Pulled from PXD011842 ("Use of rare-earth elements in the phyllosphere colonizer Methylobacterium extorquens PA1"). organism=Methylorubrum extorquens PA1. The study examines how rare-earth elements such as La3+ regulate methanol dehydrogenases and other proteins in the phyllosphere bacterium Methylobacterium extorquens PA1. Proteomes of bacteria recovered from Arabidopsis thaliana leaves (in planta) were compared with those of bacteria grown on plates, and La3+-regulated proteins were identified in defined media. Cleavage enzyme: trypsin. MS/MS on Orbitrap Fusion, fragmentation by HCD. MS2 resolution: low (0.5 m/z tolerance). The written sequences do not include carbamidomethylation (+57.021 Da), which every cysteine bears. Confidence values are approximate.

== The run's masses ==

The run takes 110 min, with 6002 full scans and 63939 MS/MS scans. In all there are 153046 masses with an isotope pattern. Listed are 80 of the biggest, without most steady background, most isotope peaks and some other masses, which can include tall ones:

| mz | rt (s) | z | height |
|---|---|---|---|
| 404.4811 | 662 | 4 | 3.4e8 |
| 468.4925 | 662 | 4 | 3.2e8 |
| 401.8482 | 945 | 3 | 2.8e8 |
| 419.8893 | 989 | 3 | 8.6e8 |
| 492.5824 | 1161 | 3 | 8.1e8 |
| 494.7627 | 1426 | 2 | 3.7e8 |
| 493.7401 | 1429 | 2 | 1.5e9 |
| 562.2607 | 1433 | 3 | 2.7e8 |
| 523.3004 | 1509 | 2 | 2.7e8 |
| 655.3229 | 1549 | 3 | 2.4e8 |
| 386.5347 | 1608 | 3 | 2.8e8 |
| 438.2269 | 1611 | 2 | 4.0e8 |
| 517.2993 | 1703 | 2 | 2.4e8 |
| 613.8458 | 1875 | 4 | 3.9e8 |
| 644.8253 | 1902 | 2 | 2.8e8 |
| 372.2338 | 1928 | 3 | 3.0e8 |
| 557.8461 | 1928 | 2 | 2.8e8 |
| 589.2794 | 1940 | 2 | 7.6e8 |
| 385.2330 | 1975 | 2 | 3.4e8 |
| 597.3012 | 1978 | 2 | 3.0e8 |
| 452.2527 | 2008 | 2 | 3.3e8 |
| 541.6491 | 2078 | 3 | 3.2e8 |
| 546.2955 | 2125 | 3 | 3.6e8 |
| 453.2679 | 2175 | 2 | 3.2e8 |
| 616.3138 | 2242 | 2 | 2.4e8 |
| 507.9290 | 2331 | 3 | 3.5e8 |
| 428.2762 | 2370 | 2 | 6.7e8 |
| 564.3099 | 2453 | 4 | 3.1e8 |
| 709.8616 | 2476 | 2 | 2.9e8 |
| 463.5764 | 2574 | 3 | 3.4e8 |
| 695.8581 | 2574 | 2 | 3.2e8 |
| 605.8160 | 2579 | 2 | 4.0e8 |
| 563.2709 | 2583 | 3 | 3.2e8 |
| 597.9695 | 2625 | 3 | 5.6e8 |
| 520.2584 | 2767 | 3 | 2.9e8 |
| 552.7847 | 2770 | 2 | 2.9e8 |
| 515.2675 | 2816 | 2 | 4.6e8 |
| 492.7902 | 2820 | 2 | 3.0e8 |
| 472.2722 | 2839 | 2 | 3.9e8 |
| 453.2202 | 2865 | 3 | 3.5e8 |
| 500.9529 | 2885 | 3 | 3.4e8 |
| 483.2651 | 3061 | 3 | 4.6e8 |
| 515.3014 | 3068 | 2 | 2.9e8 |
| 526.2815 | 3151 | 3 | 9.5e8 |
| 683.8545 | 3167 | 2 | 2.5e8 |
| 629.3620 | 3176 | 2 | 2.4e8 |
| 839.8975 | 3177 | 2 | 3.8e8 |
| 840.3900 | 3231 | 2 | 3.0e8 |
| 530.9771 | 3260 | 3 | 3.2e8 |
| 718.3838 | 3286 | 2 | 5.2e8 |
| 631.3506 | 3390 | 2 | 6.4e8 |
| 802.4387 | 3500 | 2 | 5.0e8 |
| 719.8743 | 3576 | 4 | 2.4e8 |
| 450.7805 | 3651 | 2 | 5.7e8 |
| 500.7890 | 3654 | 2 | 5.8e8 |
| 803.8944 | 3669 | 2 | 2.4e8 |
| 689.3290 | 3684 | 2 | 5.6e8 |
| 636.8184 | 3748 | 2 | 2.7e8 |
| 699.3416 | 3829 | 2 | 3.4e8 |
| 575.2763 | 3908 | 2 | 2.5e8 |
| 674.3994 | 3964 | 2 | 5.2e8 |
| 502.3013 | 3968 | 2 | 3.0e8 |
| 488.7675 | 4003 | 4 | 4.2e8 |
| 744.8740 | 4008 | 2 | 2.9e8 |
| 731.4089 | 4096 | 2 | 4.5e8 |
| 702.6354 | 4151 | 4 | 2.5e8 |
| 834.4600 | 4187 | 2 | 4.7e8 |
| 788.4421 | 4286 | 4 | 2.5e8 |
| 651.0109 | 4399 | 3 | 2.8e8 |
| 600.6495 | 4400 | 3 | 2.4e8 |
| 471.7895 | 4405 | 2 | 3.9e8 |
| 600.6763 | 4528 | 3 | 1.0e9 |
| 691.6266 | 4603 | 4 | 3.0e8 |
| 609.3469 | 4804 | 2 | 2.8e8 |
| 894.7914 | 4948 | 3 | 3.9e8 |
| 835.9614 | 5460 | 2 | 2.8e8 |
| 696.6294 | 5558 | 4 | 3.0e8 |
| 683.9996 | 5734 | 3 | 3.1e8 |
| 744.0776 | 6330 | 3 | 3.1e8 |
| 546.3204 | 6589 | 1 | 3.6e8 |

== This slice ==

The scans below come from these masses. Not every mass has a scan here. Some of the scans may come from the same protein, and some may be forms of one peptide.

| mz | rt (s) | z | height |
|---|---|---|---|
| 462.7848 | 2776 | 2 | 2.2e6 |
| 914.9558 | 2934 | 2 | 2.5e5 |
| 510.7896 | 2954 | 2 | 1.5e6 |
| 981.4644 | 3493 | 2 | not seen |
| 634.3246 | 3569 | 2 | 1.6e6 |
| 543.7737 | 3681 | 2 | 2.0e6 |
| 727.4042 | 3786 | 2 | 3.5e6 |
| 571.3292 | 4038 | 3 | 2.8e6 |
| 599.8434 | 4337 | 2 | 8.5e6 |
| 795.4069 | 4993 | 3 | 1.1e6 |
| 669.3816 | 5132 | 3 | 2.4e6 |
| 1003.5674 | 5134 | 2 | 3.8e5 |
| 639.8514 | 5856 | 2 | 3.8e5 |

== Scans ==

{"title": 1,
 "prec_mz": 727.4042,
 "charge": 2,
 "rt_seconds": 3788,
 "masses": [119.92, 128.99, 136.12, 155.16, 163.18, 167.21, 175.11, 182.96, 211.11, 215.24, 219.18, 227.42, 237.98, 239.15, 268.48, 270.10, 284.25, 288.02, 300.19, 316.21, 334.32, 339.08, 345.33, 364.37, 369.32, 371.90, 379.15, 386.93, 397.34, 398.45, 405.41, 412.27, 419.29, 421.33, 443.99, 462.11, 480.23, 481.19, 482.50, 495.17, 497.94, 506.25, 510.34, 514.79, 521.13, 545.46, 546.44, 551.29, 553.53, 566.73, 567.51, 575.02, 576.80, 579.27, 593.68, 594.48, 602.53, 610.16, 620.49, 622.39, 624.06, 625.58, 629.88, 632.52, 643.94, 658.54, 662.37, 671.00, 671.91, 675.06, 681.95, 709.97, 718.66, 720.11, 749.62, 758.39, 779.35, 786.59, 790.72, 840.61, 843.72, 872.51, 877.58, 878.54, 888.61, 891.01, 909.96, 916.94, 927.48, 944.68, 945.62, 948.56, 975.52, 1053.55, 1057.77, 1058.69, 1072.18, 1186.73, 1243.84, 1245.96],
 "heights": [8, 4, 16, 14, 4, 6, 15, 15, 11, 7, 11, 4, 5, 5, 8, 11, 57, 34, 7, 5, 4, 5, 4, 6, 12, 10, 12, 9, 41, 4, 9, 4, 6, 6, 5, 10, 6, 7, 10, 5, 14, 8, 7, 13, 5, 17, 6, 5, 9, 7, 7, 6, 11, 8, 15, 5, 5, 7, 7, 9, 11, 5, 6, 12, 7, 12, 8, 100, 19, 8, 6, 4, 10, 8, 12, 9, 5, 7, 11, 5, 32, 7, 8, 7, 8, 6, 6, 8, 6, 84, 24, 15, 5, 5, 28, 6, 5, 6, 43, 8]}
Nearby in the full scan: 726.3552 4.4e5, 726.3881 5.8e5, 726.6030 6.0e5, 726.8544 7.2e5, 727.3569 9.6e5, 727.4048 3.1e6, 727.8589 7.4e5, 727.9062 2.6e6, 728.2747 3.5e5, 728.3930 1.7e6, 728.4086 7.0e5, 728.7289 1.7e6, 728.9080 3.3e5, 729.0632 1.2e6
Candidates, best first:
  LPGEITGQIQELR - 0.99
From: Thioredoxin domain-containing protein (TK0001_4503, A0A2N9AUT4, Methylorubrum extorquens)
Assigned peaks: 175.11 [y(1)], 545.46 [y(4)], 658.54 [y(5)], 786.59 [y(6)], 843.72 [y(7)], 944.68 [y(8)], 1057.77 [y(9)], 1186.73 [y(10)], 1243.84 [y(11)], 622.39 [y(11)++], 671.00 [y(12)++], 397.34 [b(4)], 510.34 [b(5)], 369.32 [a(4)], 482.50 [a(5)], 718.66 [prec-H2O++], 398.45 [b(4) 13C], 546.44 [y(4) 13C], 945.62 [y(8) 13C], 1058.69 [y(9) 13C]

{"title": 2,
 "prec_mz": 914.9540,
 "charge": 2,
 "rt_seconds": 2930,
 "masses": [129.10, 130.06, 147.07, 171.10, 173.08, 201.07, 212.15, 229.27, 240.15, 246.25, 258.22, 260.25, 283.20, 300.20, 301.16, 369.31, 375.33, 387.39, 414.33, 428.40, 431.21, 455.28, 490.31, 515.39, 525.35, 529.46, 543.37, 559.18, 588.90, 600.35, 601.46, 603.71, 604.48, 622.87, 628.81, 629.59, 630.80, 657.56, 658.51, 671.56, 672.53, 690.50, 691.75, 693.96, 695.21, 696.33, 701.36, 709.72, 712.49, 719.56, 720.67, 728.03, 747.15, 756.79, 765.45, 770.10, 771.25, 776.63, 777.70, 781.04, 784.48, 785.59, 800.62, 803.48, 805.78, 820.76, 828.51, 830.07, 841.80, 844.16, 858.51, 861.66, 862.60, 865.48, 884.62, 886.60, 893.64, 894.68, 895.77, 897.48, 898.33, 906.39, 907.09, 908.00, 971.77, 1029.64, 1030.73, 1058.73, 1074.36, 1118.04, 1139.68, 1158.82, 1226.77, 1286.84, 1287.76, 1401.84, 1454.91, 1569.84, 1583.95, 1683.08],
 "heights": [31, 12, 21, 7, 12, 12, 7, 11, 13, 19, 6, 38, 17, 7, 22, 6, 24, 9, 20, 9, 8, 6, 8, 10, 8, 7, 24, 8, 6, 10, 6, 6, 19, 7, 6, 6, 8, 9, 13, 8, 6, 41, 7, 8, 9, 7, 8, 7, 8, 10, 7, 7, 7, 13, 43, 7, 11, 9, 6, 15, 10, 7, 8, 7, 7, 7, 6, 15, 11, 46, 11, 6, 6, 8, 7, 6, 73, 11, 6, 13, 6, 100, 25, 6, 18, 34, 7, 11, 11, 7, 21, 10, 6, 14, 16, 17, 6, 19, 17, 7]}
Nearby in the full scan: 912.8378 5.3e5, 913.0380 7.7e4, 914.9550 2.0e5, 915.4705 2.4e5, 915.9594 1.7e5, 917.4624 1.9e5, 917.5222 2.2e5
Candidates, best first:
  MSRTGALSAGPEAGPAEAR - 0.99
From: Uncharacterized protein (KEC54_20590, A0AAX3WBG7, Methylorubrum extorquens)
Assigned peaks: 246.25 [y(2)], 543.37 [y(5)], 600.35 [y(6)], 671.56 [y(7)], 800.62 [y(8)], 897.48 [y(9)], 604.48 [b(6)], 1029.64 [b(11)], 1158.82 [b(12)], 1286.84 [b(14)], 1583.95 [b(17)], 229.27 [y(2)-NH3], 428.40 [y(4)-H2O], 525.35 [y(5)-H2O], 201.07 [b(2)-H2O], 515.39 [b(5)-H2O], 858.51 [b(9)-NH3], 375.33 [y(3) or b(3)], 906.39 [prec-H2O++], 898.33 [y(9) 13C], 1030.73 [b(11) 13C]

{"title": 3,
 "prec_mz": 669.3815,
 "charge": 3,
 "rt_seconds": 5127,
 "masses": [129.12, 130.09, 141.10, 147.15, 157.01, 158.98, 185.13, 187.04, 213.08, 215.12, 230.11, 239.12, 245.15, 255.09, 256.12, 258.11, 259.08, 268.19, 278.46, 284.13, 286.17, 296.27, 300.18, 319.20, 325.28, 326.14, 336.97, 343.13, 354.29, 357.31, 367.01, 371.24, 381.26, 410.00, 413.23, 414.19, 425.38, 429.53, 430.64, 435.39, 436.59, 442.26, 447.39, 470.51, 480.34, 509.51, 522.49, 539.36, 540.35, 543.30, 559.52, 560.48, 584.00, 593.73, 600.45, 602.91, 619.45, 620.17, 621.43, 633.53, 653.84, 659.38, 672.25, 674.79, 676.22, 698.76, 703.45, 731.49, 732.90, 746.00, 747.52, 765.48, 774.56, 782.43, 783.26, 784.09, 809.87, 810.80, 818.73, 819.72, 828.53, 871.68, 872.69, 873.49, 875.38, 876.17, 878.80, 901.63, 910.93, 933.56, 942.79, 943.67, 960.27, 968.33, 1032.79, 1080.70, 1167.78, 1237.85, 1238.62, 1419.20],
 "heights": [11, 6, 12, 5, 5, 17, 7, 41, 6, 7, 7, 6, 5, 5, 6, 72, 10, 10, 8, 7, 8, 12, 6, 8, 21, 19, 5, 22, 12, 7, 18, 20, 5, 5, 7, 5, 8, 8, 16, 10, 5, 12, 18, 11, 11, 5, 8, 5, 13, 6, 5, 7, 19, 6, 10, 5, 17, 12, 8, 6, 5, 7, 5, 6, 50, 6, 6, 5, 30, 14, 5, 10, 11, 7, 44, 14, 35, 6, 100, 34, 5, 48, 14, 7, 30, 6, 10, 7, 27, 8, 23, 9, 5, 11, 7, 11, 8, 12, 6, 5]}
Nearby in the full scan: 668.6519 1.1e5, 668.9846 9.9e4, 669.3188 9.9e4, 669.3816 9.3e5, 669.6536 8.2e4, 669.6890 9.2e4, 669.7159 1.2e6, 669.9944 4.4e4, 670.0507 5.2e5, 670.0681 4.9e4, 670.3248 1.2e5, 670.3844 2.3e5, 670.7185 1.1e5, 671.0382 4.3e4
Candidates, best first:
  ADALATLLASHAPLTLQATK - 0.99
From: Enoyl-CoA hydratase/isomerase family protein (KEC54_26605, A0AAX3WGE5, Methylorubrum extorquens)
Assigned peaks: 147.15 [y(1)], 319.20 [y(3)], 447.39 [y(4)], 560.48 [y(5)], 774.56 [y(7)], 871.68 [y(8)], 942.79 [y(9)], 540.35 [y(10)++], 1237.85 [y(12)], 619.45 [y(12)++], 676.22 [y(13)++], 732.90 [y(14)++], 783.26 [y(15)++], 522.49 [y(15)+++], 818.73 [y(16)++], 875.38 [y(17)++], 910.93 [y(18)++], 968.33 [y(19)++], 187.04 [b(2)], 258.11 [b(3)], 371.24 [b(4)], 442.26 [b(5)], 129.12 [y(1)-H2O], 584.00 [y(11)++ or y(17)+++], 872.69 [y(8) 13C], 943.67 [y(9) 13C]

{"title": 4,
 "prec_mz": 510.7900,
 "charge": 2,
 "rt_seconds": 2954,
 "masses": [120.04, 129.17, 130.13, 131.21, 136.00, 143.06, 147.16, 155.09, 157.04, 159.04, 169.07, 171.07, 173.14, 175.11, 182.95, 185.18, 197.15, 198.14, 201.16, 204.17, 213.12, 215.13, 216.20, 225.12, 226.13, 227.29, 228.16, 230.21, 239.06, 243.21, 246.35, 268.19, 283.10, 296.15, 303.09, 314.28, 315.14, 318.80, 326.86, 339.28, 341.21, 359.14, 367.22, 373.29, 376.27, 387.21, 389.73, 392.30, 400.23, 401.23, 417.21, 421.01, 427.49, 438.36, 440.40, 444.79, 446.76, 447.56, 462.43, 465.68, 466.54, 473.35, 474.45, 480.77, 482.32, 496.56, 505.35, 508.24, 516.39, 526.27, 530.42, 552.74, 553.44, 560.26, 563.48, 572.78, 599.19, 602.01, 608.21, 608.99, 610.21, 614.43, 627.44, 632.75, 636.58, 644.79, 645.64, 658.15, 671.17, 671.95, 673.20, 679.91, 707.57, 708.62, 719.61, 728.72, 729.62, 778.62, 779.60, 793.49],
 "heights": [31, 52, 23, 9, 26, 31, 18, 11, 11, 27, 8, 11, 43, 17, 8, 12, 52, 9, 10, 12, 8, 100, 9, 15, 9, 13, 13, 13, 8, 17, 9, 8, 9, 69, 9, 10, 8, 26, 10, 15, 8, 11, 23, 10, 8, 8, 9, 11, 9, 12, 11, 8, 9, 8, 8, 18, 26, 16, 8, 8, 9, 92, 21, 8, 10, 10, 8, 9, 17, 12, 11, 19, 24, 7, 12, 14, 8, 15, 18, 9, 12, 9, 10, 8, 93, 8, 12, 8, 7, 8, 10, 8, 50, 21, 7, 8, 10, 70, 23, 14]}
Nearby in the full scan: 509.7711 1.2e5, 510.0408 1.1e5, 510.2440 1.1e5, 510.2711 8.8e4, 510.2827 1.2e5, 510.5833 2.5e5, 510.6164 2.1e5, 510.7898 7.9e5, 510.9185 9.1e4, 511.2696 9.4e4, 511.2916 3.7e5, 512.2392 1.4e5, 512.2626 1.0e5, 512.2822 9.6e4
Candidates, best first:
  EIAAYGGLVK - 0.99
From: NADH-quinone oxidoreductase subunit M (KEC54_06115, A0AAX3WIE7, Methylorubrum extorquens)
Assigned peaks: 147.16 [y(1)], 246.35 [y(2)], 473.35 [y(5)], 636.58 [y(6)], 707.57 [y(7)], 778.62 [y(8)], 243.21 [b(2)], 314.28 [b(3)], 129.17 [y(1)-H2O], 296.15 [b(3)-H2O], 530.42 [b(5)-H2O], 215.13 [a(2)], 474.45 [y(5) 13C], 708.62 [y(7) 13C], 779.60 [y(8) 13C]

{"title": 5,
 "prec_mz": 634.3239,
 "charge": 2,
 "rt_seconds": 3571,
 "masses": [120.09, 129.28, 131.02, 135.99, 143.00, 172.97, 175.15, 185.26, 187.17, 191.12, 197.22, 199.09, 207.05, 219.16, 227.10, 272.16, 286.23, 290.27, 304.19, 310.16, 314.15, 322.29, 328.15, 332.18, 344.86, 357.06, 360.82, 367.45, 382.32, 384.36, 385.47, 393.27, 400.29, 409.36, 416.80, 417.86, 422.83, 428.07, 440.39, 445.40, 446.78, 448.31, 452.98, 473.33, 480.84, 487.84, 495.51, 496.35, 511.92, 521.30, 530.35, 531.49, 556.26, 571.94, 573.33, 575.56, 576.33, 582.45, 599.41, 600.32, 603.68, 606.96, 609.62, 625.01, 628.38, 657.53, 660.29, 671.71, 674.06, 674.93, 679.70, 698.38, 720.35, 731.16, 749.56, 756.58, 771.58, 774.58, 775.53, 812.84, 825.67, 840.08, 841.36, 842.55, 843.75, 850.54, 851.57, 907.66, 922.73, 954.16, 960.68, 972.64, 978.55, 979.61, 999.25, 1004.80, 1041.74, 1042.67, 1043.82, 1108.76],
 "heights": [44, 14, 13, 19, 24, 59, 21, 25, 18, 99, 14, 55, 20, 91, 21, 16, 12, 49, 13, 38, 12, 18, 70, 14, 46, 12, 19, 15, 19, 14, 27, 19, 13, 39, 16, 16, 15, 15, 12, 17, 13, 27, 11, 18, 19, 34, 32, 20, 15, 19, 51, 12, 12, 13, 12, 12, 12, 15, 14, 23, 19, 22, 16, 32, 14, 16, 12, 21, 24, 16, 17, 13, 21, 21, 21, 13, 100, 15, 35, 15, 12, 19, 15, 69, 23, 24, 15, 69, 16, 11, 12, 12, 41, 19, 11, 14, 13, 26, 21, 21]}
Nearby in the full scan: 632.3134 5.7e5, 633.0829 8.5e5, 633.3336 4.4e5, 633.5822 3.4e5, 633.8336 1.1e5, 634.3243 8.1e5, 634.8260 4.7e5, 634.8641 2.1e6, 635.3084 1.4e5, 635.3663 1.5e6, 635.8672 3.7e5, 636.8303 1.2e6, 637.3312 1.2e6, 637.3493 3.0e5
Candidates, best first:
  AFAAGTDIAQFR - 0.85
From: Enoyl-CoA hydratase/isomerase family protein (KEC54_26605, A0AAX3WGE5, Methylorubrum extorquens)
Assigned peaks: 175.15 [y(1)], 322.29 [y(2)], 521.30 [y(4)], 749.56 [y(6)], 850.54 [y(7)], 907.66 [y(8)], 978.55 [y(9)], 219.16 [b(2)], 290.27 [b(3)], 272.16 [b(3)-H2O], 400.29 [b(5)-H2O], 191.12 [a(2)], 120.09 [Imm-F], 851.57 [y(7) 13C], 979.61 [y(9) 13C]

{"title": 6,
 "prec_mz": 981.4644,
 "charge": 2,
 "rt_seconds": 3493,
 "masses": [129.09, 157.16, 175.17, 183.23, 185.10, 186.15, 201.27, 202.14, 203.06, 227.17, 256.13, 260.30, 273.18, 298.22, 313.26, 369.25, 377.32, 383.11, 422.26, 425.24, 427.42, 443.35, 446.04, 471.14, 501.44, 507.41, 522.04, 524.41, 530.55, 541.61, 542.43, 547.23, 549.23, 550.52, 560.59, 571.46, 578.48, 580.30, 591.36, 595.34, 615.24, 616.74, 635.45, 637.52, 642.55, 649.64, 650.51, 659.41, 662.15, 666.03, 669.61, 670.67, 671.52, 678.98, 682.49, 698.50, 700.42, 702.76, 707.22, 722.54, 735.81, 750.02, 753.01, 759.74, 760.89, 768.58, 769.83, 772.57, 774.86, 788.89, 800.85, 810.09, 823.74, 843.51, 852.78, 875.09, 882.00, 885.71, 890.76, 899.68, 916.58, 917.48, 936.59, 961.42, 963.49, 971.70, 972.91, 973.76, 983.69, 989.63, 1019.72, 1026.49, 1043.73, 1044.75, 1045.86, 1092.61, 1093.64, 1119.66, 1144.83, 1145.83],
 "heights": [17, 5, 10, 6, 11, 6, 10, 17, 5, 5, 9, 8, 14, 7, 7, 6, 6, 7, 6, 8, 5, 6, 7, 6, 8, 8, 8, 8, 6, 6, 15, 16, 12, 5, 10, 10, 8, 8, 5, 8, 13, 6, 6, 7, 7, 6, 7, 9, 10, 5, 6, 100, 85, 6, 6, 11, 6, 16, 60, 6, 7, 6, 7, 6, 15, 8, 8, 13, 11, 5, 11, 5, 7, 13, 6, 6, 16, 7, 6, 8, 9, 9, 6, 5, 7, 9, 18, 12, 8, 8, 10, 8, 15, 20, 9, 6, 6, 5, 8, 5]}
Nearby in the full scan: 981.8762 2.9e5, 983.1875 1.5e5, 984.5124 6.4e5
Candidates, best first:
  AELEQIADSDEVREAMR - 0.90
From: Thioredoxin domain-containing protein (TK0001_4503, A0A2N9AUT4, Methylorubrum extorquens)
Assigned peaks: 175.17 [y(1)], 377.32 [y(3)], 662.15 [y(5)], 1092.61 [y(9)], 201.27 [b(2)], 443.35 [b(4)], 571.46 [b(5)], 157.16 [y(1)-H2O], 425.24 [b(4)-H2O]

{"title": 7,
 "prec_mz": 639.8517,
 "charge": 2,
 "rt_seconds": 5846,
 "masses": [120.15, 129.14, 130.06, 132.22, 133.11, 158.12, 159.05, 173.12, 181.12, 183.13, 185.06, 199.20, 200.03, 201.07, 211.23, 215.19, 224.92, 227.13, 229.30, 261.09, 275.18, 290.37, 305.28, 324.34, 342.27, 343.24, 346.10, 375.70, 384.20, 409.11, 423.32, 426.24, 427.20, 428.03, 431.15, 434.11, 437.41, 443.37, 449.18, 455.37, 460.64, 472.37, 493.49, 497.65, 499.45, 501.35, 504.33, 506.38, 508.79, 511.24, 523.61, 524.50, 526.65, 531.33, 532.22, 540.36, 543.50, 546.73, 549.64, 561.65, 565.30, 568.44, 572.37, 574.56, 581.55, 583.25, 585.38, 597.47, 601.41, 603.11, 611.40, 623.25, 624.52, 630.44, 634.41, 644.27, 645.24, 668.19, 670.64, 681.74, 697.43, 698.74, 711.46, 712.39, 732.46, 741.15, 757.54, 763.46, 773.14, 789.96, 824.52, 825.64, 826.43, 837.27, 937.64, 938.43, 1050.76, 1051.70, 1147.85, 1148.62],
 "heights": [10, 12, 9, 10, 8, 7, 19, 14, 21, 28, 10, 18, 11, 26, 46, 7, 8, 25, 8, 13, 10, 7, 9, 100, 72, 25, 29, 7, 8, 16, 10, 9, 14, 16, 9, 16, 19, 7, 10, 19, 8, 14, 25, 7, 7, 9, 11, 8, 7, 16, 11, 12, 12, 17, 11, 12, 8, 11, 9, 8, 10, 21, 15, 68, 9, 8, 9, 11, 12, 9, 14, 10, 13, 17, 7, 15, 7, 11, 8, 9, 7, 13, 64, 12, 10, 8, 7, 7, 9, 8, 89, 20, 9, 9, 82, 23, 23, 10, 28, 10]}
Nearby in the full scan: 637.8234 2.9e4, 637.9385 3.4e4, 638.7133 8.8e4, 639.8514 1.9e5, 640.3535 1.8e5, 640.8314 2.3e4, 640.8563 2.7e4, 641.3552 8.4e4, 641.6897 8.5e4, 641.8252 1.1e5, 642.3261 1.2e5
Candidates, best first:
  MPLLLSMFAQK - 0.99
From: Polyhydroxyalkanoic acid system family protein (KEC54_17595, A0AAX3WDT6, Methylorubrum extorquens)
Assigned peaks: 275.18 [y(2)], 493.49 [y(4)], 624.52 [y(5)], 711.46 [y(6)], 824.52 [y(7)], 937.64 [y(8)], 1050.76 [y(9)], 1147.85 [y(10)], 574.56 [y(10)++], 229.30 [b(2)], 342.27 [b(3)], 455.37 [b(4)], 568.44 [b(5)], 211.23 [b(2)-H2O], 324.34 [b(3)-H2O], 437.41 [b(4)-H2O], 120.15 [Imm-F], 712.39 [y(6) 13C], 825.64 [y(7) 13C], 1051.70 [y(9) 13C]

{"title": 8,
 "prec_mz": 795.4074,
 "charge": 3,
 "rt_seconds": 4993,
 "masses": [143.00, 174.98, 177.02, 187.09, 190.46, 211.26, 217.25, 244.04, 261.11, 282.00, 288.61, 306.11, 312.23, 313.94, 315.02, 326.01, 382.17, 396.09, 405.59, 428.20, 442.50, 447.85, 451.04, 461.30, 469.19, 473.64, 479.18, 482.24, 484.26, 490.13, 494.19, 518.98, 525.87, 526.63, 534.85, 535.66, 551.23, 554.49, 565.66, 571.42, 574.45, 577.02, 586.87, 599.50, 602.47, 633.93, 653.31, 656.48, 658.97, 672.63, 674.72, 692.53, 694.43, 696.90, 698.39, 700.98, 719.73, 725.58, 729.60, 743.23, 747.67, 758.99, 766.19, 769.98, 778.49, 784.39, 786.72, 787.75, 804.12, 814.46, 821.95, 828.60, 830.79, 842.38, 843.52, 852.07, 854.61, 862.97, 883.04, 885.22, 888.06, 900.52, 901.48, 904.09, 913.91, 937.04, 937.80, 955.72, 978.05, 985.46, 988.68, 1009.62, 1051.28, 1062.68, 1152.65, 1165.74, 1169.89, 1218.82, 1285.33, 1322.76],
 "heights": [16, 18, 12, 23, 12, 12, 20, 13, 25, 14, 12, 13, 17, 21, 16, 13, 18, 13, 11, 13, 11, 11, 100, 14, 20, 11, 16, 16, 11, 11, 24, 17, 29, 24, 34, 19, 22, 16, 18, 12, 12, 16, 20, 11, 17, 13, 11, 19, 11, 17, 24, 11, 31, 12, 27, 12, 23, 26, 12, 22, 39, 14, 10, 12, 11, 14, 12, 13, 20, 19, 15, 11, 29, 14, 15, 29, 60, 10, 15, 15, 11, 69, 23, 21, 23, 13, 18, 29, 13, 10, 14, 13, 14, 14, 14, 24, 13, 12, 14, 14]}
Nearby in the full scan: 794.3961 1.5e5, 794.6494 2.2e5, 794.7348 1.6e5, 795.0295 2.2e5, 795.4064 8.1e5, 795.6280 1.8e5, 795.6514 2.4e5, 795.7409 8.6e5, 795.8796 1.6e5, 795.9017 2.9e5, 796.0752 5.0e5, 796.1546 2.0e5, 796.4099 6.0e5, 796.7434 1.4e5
Candidates, best first: not identified

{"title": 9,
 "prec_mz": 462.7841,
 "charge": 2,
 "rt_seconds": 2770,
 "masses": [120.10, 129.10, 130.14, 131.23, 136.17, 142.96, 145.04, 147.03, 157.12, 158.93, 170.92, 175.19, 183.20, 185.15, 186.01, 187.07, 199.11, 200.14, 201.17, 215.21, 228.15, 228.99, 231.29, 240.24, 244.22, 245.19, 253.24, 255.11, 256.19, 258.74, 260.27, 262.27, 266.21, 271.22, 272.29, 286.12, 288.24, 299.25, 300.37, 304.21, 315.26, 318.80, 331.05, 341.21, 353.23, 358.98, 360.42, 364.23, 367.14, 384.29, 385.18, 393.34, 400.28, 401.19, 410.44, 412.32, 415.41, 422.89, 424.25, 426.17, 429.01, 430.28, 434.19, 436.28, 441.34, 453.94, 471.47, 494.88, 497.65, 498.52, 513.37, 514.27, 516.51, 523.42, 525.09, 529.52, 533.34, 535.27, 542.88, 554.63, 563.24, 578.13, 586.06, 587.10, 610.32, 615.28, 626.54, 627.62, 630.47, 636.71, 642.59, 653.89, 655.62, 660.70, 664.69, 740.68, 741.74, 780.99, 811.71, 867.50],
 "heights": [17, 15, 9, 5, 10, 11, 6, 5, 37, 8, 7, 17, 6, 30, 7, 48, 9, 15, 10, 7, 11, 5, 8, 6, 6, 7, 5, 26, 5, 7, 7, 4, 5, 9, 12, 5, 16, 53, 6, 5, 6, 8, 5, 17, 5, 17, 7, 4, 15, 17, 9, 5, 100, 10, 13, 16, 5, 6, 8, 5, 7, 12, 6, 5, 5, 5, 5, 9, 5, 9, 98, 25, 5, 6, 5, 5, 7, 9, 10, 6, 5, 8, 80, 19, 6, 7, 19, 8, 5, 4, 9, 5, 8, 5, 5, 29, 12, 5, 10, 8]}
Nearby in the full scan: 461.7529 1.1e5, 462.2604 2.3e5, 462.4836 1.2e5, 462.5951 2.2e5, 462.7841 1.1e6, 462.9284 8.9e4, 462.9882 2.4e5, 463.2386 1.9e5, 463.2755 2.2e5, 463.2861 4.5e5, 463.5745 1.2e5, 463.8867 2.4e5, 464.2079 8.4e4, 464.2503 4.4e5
Candidates, best first:
  LANLIGAPR - 0.99
From: Enoyl-CoA hydratase/isomerase family protein (KEC54_26605, A0AAX3WGE5, Methylorubrum extorquens)
Assigned peaks: 175.19 [y(1)], 272.29 [y(2)], 400.28 [y(4)], 513.37 [y(5)], 626.54 [y(6)], 185.15 [b(2)], 299.25 [b(3)], 412.32 [b(4)], 157.12 [a(2)], 271.22 [a(3)], 384.29 [a(4)], 401.19 [y(4) 13C], 514.27 [y(5) 13C], 627.62 [y(6) 13C]

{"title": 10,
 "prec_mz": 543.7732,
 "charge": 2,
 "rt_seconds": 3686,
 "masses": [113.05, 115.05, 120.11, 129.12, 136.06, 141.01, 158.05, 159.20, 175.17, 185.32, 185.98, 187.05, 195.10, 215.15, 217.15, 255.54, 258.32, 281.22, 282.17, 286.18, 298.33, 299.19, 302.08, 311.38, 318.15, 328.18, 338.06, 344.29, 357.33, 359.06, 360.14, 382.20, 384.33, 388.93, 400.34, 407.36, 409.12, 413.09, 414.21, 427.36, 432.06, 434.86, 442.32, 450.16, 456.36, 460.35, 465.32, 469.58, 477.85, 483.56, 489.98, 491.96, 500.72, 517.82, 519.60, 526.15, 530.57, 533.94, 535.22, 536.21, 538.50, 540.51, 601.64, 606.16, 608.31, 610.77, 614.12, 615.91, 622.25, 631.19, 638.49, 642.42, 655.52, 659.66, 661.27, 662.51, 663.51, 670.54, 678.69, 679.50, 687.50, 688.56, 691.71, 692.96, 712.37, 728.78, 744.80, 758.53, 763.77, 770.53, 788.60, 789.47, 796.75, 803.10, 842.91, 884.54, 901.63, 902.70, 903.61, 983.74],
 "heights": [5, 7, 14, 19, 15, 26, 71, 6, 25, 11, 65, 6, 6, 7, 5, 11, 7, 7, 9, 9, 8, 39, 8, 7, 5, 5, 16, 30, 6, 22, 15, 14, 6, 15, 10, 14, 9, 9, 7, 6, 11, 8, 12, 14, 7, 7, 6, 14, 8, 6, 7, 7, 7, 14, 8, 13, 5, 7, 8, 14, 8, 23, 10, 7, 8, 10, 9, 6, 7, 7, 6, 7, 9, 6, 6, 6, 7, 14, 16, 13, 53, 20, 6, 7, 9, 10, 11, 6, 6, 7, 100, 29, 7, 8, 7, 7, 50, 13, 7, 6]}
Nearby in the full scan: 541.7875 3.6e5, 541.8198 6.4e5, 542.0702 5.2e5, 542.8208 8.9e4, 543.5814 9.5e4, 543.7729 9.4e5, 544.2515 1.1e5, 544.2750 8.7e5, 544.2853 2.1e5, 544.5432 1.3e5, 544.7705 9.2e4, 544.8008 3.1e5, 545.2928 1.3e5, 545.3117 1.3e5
Candidates, best first:
  NALTFAMYR - 0.99
From: Enoyl-CoA hydratase/isomerase family protein (KEC54_26605, A0AAX3WGE5, Methylorubrum extorquens)
Assigned peaks: 175.17 [y(1)], 469.58 [y(3)], 540.51 [y(4)], 687.50 [y(5)], 344.29 [y(5)++], 788.60 [y(6)], 901.63 [y(7)], 185.98 [b(2)], 299.19 [b(3)], 400.34 [b(4)], 670.54 [y(5)-NH3], 770.53 [y(6)-H2O], 281.22 [b(3)-H2O], 282.17 [b(3)-NH3], 158.05 [a(2)], 120.11 [Imm-F], 136.06 [Imm-Y], 688.56 [y(5) 13C], 789.47 [y(6) 13C], 902.70 [y(7) 13C]

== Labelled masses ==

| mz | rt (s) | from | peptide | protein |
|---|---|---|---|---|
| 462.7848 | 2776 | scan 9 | LANLIGAPR | Enoyl-CoA hydratase/isomerase family protein (A0AAX3WGE5) |
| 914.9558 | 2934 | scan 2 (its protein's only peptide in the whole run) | MSRTGALSAGPEAGPAEAR | Uncharacterized protein (A0AAX3WBG7) (rests on one peptide) |
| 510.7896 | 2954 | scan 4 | EIAAYGGLVK | NADH-quinone oxidoreductase subunit M (A0AAX3WIE7) |
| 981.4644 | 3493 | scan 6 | AELEQIADSDEVREAMR | Thioredoxin domain-containing protein (A0A2N9AUT4) |
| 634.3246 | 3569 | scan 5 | AFAAGTDIAQFR | Enoyl-CoA hydratase/isomerase family protein (A0AAX3WGE5) |
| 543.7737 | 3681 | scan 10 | NALTFAMYR | Enoyl-CoA hydratase/isomerase family protein (A0AAX3WGE5) |
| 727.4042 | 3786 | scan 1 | LPGEITGQIQELR | Thioredoxin domain-containing protein (A0A2N9AUT4) |
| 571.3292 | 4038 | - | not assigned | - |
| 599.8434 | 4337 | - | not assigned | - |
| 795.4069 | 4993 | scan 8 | not assigned | - |
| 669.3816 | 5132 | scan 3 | ADALATLLASHAPLTLQATK | Enoyl-CoA hydratase/isomerase family protein (A0AAX3WGE5) |
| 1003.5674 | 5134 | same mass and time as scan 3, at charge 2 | ADALATLLASHAPLTLQATK | Enoyl-CoA hydratase/isomerase family protein (A0AAX3WGE5) |
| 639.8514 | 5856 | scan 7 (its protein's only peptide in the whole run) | MPLLLSMFAQK | Polyhydroxyalkanoic acid system family protein (A0AAX3WDT6) (rests on one peptide) |

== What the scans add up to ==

- Scans 1 and 6: 2 peptides of Thioredoxin domain-containing protein (TK0001_4503, A0A2N9AUT4, Methylorubrum extorquens). These scans cover residues 45-57 and 163-179 of its 228 residues.
- Scans 3, 5, 9 and 10: 4 peptides of Enoyl-CoA hydratase/isomerase family protein (KEC54_26605, A0AAX3WGE5, Methylorubrum extorquens). These scans cover residues 34-42, 69-80, 159-167 and 203-222 of its 274 residues.